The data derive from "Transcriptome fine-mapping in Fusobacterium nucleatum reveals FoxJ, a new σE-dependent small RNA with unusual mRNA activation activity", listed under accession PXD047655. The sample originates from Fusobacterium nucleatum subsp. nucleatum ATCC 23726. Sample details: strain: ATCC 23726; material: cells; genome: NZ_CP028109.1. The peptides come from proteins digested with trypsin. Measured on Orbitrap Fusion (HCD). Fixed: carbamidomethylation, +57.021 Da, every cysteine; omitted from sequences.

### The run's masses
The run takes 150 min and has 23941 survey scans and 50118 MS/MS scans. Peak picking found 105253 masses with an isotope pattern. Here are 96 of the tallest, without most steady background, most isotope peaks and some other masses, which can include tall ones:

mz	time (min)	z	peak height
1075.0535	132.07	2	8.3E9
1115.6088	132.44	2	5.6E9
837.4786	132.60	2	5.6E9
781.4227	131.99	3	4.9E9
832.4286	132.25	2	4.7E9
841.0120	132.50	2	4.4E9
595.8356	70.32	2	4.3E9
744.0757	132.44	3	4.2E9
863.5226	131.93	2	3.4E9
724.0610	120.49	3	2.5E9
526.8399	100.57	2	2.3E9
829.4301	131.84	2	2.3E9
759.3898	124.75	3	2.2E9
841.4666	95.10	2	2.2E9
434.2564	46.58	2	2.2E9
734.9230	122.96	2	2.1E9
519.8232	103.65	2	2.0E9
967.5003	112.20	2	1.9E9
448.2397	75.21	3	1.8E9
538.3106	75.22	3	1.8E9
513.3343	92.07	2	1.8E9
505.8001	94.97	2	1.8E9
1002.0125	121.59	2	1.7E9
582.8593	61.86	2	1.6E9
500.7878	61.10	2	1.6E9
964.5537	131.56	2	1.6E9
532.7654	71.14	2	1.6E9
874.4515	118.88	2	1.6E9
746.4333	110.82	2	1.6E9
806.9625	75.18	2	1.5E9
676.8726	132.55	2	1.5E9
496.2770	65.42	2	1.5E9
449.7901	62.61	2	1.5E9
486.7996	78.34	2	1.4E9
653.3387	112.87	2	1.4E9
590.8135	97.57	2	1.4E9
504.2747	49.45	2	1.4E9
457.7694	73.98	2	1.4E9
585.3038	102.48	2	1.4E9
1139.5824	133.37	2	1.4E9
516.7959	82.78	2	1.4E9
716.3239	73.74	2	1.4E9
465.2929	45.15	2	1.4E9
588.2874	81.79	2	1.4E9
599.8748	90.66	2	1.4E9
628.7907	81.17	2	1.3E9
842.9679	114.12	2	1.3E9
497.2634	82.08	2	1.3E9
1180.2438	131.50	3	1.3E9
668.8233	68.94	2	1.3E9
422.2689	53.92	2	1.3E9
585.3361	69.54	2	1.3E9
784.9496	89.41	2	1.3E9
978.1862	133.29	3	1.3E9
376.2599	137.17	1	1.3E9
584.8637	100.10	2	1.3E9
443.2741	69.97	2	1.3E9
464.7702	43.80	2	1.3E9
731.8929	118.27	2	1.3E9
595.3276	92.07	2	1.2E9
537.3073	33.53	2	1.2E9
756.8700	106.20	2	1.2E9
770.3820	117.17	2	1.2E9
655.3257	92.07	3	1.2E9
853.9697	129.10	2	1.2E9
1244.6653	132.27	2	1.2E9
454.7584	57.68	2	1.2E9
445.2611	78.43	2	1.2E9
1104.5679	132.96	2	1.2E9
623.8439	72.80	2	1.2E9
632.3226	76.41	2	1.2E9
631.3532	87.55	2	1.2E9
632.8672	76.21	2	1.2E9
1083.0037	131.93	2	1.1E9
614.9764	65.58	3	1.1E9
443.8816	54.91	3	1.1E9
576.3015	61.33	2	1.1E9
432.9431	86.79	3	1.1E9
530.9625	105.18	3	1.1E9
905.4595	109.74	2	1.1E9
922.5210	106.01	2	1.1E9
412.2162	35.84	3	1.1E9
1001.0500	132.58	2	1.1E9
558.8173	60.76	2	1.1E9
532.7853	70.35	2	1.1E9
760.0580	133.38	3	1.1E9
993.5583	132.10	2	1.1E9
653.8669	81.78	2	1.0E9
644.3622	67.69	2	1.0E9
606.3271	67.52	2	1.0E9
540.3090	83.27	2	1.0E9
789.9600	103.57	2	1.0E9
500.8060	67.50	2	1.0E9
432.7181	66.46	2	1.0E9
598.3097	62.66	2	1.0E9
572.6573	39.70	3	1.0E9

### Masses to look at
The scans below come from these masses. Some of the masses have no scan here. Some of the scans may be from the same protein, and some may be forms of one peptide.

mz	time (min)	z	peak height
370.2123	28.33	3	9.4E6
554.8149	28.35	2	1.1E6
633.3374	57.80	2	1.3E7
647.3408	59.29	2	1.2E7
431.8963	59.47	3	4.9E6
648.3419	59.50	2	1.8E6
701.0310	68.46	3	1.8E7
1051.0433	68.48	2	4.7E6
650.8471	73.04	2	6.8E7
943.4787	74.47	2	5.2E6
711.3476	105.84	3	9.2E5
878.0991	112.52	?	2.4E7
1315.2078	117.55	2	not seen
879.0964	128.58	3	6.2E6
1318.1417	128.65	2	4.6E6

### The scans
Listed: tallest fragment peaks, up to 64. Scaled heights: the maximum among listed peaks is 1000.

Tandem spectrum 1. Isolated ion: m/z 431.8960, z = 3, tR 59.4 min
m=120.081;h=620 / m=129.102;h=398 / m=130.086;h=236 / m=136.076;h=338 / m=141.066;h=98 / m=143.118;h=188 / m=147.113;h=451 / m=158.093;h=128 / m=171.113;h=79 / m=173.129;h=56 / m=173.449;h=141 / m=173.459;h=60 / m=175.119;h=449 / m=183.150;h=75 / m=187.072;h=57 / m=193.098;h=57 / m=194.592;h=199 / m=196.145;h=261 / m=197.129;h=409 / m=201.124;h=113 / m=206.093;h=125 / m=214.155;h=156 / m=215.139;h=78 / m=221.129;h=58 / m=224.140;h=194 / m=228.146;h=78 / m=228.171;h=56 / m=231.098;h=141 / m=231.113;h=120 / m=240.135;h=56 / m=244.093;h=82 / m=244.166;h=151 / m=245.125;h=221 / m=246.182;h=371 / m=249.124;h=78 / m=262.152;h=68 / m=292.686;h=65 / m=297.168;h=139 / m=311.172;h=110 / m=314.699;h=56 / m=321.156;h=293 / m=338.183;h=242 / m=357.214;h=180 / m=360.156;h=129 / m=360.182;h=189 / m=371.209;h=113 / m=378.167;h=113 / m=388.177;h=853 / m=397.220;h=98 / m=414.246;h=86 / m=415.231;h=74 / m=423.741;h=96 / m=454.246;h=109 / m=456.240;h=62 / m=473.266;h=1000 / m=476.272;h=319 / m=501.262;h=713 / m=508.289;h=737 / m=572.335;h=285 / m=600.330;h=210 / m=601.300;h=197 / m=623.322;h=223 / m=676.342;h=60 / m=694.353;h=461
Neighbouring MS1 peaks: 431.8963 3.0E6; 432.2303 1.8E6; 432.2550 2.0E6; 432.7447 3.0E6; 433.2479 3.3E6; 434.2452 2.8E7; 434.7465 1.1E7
Identified fragments:
136.076: immonium Y
158.093: y1-NH3
175.119: y1
194.592: b3 2+
228.146: b2
244.093: int ADG
321.156: y2-NH3
338.183: y2
360.182: a3
388.177: b3
473.266: a4
501.262: b4
508.289: y4
572.335: a5
600.330: b5
623.322: y5
676.342: y6-H2O
694.353: y6
First choice: RACLVADGIYR, near certain
From: Dihydropteroate synthase (folP, D5RF44)

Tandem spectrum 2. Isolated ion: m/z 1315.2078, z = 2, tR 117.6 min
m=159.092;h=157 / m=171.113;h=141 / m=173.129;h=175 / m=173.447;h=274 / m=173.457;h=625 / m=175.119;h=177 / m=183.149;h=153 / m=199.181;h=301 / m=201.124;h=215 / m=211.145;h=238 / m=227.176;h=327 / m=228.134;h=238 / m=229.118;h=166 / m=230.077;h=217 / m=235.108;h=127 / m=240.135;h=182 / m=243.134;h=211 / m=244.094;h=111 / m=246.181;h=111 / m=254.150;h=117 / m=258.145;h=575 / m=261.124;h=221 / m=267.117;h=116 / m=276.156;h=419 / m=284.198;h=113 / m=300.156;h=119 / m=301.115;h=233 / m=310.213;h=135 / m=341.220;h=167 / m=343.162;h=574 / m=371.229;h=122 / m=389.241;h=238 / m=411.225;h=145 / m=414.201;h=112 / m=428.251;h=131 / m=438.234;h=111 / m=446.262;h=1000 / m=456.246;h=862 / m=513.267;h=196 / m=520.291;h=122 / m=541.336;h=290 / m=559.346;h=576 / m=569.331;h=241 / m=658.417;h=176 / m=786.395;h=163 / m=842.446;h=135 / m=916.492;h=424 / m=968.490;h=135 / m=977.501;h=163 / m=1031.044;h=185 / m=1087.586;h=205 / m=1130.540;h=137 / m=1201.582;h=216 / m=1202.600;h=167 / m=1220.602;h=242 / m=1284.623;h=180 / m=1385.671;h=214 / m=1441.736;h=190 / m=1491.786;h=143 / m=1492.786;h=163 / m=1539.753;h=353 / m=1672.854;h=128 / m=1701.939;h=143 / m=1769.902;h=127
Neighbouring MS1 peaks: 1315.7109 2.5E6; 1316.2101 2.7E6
Identified fragments:
171.113: int VA
173.129: int TV-CO
183.149: int LP-CO
199.181: a2
201.124: int TV
211.145: int LP
227.176: b2
228.134: int LN
229.118: int DL
230.077: int ND
243.134: int IE
258.145: y2-H2O
276.156: y2
284.198: int IGI
300.156: int GIE
341.220: b3
343.162: int LND
371.229: y3-H2O
389.241: y3
428.251: y4-H2O
438.234: b4-H2O
446.262: y4
456.246: b4
541.336: y5-H2O
559.346: y5
569.331: b5
658.417: y6
977.501: b18-H2O 2+
1031.044: y19 2+
1087.586: y20 2+
1441.736: b12
1701.939: y16
1769.902: b16
First choice: LLNDLPFDERVEGTVATTVIGIEK, near certain
From: Dihydropteroate synthase (folP, D5RF44)

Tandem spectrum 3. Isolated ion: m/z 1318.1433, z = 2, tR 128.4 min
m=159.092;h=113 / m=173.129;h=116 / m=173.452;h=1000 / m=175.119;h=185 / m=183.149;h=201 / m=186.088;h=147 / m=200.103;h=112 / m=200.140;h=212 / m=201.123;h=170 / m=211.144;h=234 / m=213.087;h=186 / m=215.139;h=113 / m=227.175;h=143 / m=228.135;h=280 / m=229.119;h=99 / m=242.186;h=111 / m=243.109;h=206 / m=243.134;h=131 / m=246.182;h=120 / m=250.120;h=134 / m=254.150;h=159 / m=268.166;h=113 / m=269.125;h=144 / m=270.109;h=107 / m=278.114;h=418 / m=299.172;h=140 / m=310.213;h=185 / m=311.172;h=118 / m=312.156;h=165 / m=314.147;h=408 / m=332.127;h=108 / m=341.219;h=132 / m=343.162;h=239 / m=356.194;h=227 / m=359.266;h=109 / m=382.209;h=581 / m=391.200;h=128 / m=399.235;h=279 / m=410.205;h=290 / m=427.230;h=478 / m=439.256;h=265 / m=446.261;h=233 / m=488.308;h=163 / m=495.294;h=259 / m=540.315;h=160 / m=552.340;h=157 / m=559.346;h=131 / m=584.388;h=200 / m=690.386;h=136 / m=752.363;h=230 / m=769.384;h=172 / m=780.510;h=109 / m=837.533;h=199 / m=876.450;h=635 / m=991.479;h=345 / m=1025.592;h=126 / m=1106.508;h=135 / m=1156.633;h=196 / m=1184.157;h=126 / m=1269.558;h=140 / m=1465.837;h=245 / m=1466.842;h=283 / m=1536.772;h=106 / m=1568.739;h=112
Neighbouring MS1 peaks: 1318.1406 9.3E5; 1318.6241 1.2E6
Identified fragments:
159.092: immonium W
200.103: b3
243.109: int GAN
246.182: y2
299.172: int ANI
314.147: b4
332.127: int EMA
341.219: int NII
343.162: int IND
356.194: int GANI
359.266: y3
399.235: a5
410.205: b5-NH3
427.230: b5
488.308: y4
540.315: b6
559.346: y5
690.386: y6
752.363: b8-NH3
769.384: b8
876.450: y8
991.479: y9
1106.508: y10
1269.558: y11
First choice: AGANIINDIWGLQYDN(deam)GEMAELVK, near certain
From: Dihydropteroate synthase (folP, D5RF44)

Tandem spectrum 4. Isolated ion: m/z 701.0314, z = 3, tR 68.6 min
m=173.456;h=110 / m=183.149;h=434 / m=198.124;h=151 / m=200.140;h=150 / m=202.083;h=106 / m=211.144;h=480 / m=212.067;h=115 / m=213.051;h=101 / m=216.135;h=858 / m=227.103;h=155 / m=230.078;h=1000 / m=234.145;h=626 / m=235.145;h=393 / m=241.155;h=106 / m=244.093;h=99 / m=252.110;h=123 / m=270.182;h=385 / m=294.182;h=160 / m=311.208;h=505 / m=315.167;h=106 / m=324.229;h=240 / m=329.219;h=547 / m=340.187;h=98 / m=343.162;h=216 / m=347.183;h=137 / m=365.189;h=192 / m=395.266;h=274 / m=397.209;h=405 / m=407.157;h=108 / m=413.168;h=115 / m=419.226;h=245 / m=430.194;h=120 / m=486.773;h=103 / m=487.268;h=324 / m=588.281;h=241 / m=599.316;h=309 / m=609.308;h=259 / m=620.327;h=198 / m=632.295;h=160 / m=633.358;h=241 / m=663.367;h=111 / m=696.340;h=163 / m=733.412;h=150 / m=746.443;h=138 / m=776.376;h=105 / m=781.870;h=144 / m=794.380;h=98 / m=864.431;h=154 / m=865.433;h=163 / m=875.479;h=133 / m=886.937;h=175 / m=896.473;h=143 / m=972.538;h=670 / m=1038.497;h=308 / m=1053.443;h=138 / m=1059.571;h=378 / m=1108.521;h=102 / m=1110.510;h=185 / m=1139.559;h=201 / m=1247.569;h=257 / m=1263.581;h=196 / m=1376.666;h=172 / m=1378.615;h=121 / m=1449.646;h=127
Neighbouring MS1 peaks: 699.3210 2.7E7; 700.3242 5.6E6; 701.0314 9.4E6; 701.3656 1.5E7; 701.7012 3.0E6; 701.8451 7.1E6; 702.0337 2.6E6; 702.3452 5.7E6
Identified fragments:
198.124: b2-H2O
216.135: b2
234.145: y2
270.182: b5 2+
311.208: b3-H2O
324.229: int LPI
329.219: b3
395.266: int PIIA
397.209: y3
663.367: int PIIAMH
781.870: y13 2+
886.937: y15 2+
1110.510: y9
1247.569: y10
1378.615: y11
1449.646: y12
First choice: SKLPIIAMHNQNDEIYSK, near certain
From: Dihydropteroate synthase (folP, D5RF44)
Apparently also in the isolation window: DNISPEITISNAK/2 at m/z 701.37, with b2 230.078, b3 343.162, y4 419.226, b4 430.194, y6 633.358, y7 746.443, y8 875.479, y9 972.538, y10 1059.571

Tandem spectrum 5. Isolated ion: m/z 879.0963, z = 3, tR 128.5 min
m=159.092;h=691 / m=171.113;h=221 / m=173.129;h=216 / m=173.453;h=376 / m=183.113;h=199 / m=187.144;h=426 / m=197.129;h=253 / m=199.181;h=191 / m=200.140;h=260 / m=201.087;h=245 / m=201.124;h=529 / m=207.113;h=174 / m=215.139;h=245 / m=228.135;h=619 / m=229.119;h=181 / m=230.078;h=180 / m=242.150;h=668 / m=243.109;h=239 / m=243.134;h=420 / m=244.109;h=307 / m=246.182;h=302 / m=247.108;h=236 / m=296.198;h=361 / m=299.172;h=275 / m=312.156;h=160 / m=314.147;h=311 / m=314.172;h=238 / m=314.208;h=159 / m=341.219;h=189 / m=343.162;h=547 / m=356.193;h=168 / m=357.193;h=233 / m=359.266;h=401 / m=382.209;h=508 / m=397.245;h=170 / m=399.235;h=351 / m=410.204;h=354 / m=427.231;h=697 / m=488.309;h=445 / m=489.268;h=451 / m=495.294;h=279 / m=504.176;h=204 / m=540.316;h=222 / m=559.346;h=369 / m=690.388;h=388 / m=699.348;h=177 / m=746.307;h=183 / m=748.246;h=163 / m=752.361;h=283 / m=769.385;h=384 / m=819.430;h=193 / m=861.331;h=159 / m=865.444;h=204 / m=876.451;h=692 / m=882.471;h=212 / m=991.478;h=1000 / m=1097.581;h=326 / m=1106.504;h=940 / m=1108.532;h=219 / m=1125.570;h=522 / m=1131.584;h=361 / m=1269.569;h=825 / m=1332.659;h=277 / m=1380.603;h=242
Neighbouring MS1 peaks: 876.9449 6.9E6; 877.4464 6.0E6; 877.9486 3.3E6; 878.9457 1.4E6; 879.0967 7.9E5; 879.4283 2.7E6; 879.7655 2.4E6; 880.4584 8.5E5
The same neutral mass as scan 3, in a different charge state and at about the same time. The peaks in common include scan 3's y3, y4, y5, y6, y8, y9, y10 and y11.
Identified fragments:
159.092: immonium W
171.113: int GL
200.140: int NI-CO
201.087: int AE
201.124: int DI-CO
215.139: int EL-CO
228.135: int NI
229.119: int DI
230.078: int ND
242.150: int LQ
243.109: int GAN
243.134: int EL
244.109: int WG
246.182: y2
299.172: int ANI
314.147: b4
314.172: int AEL
341.219: int NII
343.162: int IND
356.193: int GANI
357.193: int IWG
359.266: y3
399.235: a5
410.204: b5-NH3
427.231: b5
488.309: y4
540.316: b6
559.346: y5
690.388: y6
752.361: b8-NH3
769.385: b8
819.430: y7
865.444: b9-NH3
876.451: y8
882.471: b9
991.478: y9
1097.581: a11
1106.504: y10
1125.570: b11
1269.569: y11
1380.603: y12-NH3
First choice: AGANIINDIWGLQYDN(deam)GEMAELVK, near certain
From: Dihydropteroate synthase (folP, D5RF44)

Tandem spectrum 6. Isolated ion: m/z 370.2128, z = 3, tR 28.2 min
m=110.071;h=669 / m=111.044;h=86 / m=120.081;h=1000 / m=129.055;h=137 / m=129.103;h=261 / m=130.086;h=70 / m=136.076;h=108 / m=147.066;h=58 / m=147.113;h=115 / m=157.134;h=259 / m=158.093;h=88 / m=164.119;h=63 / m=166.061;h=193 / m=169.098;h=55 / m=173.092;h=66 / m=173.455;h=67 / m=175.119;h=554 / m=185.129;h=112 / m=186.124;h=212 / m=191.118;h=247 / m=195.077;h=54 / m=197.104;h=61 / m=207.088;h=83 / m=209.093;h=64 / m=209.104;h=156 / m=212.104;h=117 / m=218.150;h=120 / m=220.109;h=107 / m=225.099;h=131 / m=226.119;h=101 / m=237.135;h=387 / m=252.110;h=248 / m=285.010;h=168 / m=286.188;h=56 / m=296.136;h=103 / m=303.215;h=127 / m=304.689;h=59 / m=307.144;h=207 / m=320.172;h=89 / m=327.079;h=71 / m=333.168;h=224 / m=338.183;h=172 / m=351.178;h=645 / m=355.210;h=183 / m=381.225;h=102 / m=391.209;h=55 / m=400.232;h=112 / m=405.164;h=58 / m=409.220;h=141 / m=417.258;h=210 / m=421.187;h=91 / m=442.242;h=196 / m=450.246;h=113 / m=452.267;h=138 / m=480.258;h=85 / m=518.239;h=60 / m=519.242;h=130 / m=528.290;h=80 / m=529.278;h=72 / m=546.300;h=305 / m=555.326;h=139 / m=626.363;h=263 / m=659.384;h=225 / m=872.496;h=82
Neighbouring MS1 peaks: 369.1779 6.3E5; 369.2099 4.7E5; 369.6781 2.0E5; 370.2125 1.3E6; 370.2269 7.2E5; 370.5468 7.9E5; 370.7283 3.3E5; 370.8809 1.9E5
Identified fragments:
110.071: immonium H
158.093: y1-NH3
175.119: y1
237.135: b2
286.188: y2-NH3
303.215: y2
333.168: b3-H2O
351.178: b3
400.232: y3-NH3
417.258: y3
450.246: b4
528.290: y4-H2O
529.278: y4-NH3
546.300: y4
659.384: y5
872.496: y7
First choice: VHNVLENKR, near certain
From: Dihydropteroate synthase (folP, D5RF44)

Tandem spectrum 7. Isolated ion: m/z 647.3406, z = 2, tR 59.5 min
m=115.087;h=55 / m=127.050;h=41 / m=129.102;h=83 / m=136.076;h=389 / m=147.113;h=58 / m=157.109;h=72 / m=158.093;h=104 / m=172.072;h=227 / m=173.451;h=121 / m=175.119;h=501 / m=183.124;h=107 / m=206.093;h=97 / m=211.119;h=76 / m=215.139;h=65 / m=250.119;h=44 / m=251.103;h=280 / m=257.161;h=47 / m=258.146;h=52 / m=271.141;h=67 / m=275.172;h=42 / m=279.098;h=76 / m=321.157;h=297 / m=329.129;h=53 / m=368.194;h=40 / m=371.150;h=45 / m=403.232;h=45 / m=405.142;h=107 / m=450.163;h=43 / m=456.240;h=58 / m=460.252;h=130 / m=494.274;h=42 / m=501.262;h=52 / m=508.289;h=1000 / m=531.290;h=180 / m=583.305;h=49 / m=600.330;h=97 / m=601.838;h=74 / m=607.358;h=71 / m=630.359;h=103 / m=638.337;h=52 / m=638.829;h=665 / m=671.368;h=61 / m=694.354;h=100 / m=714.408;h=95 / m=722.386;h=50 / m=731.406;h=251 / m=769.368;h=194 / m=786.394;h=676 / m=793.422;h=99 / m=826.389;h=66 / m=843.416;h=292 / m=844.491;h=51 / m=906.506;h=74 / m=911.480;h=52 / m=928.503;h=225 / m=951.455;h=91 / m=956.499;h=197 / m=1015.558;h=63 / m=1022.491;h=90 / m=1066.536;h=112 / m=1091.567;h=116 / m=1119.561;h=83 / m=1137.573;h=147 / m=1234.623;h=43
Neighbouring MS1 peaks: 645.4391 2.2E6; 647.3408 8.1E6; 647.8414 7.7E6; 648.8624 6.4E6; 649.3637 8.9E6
Same neutral mass as scan 1, in a different charge state and at about the same time. The peaks in common include scan 1's b4, b5, y1, y4 and y6.
Identified fragments:
136.076: immonium Y
157.109: y1-H2O
158.093: y1-NH3
175.119: y1
211.119: b2-NH3
321.157: y2-NH3
371.150: b3-NH3
501.262: b4
508.289: y4
583.305: b5-NH3
600.330: b5
638.337: prec-H2O 2+
638.829: prec-NH3 2+
671.368: b6
694.354: y6
769.368: b7-NH3
786.394: b7
793.422: y7
826.389: b8-NH3
843.416: b8
906.506: y8
928.503: a9
956.499: b9
1066.536: y9
1091.567: a10
1119.561: b10
1137.573: y10
First choice: RACLVADGIYR, near certain
From: Dihydropteroate synthase (folP, D5RF44)
Apparently also in the isolation window: GNVANDDLYGVR/2 at m/z 646.82, with b2 172.072, b3 271.141, y4 494.274, y5 607.358, y6 722.386, y8 951.455, y9 1022.491

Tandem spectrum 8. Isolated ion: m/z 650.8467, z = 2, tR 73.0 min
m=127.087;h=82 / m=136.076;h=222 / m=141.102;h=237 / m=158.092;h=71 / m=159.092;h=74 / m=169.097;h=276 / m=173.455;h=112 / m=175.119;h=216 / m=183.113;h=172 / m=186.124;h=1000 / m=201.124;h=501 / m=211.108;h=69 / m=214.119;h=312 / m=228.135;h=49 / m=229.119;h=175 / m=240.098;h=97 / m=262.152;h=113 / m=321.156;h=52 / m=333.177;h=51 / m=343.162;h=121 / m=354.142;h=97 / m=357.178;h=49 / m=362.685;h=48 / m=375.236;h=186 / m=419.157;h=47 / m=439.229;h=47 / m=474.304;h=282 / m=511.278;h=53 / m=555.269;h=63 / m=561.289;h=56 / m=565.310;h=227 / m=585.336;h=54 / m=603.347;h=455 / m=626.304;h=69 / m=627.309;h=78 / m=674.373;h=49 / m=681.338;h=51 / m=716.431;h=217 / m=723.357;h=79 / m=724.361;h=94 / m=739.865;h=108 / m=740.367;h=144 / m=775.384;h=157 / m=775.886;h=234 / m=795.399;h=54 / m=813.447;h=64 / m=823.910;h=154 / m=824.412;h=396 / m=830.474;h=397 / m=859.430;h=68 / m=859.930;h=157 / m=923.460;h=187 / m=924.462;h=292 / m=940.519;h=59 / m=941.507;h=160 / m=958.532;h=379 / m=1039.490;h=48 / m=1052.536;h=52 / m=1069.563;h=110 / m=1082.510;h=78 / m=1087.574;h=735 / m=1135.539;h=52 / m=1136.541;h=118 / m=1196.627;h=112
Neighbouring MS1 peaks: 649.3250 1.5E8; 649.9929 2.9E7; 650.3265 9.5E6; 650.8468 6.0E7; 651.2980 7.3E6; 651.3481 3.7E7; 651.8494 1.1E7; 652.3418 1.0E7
Identified fragments:
158.092: y1-NH3
175.119: y1
183.113: int LS-H2O
186.124: a2
201.124: int LS
211.108: int VE-H2O
214.119: b2
228.135: int NI
229.119: int VE
262.152: y2
343.162: b3
357.178: int VEQ
375.236: y3
474.304: y4
585.336: y5-H2O
603.347: y5
716.431: y6
813.447: y7-NH3
830.474: y7
940.519: y8-H2O
941.507: y8-NH3
958.532: y8
1069.563: y9-H2O
1087.574: y9
First choice: NVEQNIEVLSR, near certain
From: Dihydropteroate synthase (folP, D5RF44)

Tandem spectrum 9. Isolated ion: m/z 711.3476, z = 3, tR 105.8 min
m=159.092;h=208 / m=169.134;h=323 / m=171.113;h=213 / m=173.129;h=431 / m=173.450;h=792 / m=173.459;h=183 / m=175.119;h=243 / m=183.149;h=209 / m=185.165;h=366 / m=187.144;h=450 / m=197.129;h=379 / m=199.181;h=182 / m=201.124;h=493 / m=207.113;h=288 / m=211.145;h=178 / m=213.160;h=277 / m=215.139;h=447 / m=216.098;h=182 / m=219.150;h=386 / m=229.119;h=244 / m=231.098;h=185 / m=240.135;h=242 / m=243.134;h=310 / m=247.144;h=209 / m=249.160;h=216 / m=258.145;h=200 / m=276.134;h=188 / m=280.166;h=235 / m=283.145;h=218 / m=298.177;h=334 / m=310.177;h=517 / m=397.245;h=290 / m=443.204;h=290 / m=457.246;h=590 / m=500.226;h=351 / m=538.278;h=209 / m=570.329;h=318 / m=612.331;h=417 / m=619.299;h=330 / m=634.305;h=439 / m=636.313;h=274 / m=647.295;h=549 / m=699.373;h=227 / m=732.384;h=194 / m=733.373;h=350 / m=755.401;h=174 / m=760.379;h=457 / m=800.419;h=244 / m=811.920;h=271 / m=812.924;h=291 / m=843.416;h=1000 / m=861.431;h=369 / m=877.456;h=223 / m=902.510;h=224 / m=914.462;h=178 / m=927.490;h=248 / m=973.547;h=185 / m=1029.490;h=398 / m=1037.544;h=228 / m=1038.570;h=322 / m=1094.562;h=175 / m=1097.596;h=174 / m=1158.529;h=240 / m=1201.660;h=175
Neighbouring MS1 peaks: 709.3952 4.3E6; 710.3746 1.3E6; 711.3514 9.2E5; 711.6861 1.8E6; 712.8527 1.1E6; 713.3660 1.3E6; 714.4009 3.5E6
Identified fragments:
207.113: a2
310.177: y2
443.204: b4
457.246: y3
500.226: b5
570.329: y4
619.299: a6
636.313: y10 2+
647.295: b6
699.373: y5
732.384: a7
760.379: b7
800.419: y6
843.416: b8-H2O
861.431: b8
914.462: y7
1029.490: y8
1158.529: y9
First choice: SFAHGFLTLEDNTEIFYK, near certain
From: dTDP-4-dehydrorhamnose 3,5-epimerase (HMPREF0397_1963, D5RFH8)

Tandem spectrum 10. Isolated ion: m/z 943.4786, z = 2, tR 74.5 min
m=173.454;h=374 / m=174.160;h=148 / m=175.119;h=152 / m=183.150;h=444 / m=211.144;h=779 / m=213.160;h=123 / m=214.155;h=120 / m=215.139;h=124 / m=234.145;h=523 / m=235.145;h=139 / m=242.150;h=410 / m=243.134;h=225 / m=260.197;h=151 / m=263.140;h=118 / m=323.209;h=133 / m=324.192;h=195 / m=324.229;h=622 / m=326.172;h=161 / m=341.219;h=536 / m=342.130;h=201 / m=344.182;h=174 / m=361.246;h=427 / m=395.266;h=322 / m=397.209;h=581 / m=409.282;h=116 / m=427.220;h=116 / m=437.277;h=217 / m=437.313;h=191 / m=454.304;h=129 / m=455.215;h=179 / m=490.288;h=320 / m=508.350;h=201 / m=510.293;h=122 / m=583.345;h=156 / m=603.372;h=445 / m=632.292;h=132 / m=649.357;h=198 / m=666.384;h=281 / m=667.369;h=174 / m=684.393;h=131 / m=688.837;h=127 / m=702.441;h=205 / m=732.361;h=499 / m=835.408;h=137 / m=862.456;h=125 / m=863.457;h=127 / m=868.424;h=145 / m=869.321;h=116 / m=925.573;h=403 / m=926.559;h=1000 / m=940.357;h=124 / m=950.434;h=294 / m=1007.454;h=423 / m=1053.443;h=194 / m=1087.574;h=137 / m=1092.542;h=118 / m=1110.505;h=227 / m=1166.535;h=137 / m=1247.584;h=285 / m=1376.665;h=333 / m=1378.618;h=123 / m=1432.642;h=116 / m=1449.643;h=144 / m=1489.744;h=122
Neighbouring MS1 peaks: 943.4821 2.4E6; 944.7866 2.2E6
Relative to scan 4, the neutral mass is about 215.13 Da lighter. The peaks in common include scan 4's y2, y3, y9, y11 and y12.
Identified fragments:
183.150: a2
211.144: b2
234.145: y2
324.229: b3
395.266: int PIIA
397.209: y3
437.313: b4
508.350: b5
510.293: y4
688.837: b12 2+
1110.505: y9
1376.665: b12
1378.618: y11
1449.643: y12
1489.744: b13
First choice: LPIIAMHNQNDEIYSK, near certain
From: Dihydropteroate synthase (folP, D5RF44)

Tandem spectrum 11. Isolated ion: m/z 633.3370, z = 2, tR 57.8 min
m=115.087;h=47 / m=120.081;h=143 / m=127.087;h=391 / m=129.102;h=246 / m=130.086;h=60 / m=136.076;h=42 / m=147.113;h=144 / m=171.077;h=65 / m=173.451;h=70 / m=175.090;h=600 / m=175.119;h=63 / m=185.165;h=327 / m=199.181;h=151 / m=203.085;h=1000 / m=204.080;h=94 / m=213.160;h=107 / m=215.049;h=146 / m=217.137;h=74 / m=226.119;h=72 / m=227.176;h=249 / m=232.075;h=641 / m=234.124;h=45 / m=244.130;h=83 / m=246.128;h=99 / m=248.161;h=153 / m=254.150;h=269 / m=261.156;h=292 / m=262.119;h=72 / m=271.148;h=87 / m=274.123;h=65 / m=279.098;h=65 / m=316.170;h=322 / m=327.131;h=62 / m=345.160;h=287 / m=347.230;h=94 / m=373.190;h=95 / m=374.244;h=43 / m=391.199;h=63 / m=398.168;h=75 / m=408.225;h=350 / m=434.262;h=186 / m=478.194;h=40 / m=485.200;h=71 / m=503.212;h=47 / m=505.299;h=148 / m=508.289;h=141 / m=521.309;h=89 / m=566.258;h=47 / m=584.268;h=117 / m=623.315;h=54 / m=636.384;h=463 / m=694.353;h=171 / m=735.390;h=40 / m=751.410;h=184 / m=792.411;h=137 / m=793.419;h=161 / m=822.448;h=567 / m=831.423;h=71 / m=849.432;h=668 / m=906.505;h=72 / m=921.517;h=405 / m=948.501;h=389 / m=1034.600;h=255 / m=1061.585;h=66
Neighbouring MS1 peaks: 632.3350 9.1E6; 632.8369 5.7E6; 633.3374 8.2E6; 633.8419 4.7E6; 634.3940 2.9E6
Identified fragments:
129.102: y1-H2O
130.086: y1-NH3
136.076: immonium Y
147.113: y1
204.080: a2
232.075: b2
345.160: b3
373.190: int CLV
636.384: y5
751.410: y6
822.448: y7
921.517: y8
1034.600: y9
First choice: ACLVADGIYRK, near certain
From: Dihydropteroate synthase (folP, D5RF44)

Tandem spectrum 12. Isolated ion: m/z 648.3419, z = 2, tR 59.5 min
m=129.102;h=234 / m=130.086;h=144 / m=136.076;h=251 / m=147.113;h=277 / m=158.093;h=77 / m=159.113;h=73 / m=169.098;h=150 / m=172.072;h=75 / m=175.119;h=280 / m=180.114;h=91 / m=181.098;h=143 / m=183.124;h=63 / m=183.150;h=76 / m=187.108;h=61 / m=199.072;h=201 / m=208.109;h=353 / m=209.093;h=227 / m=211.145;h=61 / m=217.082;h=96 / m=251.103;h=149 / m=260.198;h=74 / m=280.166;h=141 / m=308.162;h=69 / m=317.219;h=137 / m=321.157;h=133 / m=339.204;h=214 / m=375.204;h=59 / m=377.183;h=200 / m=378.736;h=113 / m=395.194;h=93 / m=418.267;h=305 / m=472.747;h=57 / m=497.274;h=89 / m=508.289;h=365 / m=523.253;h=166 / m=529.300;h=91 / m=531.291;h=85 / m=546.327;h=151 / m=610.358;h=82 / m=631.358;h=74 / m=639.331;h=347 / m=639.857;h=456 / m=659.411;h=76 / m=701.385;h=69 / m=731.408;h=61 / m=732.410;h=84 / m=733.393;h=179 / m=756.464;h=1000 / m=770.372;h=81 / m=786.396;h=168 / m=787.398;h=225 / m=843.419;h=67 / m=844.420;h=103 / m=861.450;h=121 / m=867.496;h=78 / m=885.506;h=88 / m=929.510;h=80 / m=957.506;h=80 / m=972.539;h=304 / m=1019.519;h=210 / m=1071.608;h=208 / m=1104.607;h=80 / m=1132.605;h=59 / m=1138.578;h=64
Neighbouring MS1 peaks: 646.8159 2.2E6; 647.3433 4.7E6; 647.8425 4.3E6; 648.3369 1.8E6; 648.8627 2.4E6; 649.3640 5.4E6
Identified fragments:
136.076: immonium Y
158.093: y1-NH3
175.119: y1
321.157: y2-NH3
508.289: y4
786.396: b7
787.398: b7 13C
843.419: b8
844.420: b8 13C
First choice: RACLVADGIYR at M+2, toss-up
From: Dihydropteroate synthase (folP, D5RF44), if the peptide is right

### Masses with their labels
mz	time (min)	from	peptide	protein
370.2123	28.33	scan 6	VHNVLENKR	folP
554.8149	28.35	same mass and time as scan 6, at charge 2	VHNVLENKR	folP
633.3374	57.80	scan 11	ACLVADGIYRK	folP
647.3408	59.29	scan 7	RACLVADGIYR	folP
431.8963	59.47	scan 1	RACLVADGIYR	folP
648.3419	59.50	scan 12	RACLVADGIYR at M+2 (uncertain)	folP, if the peptide is right
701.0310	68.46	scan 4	SKLPIIAMHNQNDEIYSK	folP
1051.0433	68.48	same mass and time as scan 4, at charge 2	SKLPIIAMHNQNDEIYSK	folP
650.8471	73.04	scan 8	NVEQNIEVLSR	folP
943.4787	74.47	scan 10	LPIIAMHNQNDEIYSK	folP
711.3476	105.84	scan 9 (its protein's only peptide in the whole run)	SFAHGFLTLEDNTEIFYK	dTDP-4-dehydrorhamnose 3,5-epimerase (D5RFH8) (rests on one peptide)
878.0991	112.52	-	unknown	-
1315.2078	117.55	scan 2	LLNDLPFDERVEGTVATTVIGIEK	folP
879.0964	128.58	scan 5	AGANIINDIWGLQYDN(deam)GEMAELVK	folP
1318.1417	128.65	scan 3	AGANIINDIWGLQYDN(deam)GEMAELVK	folP

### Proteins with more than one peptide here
- Scans 1, 2, 3, 4, 5, 6, 7, 8, 10 and 11: 8 peptides of Dihydropteroate synthase (folP, D5RF44). These scans cover residues 111-134, 136-153, 191-201, 224-247 and 254-273 of its 275 residues. Scan 12 may belong here too.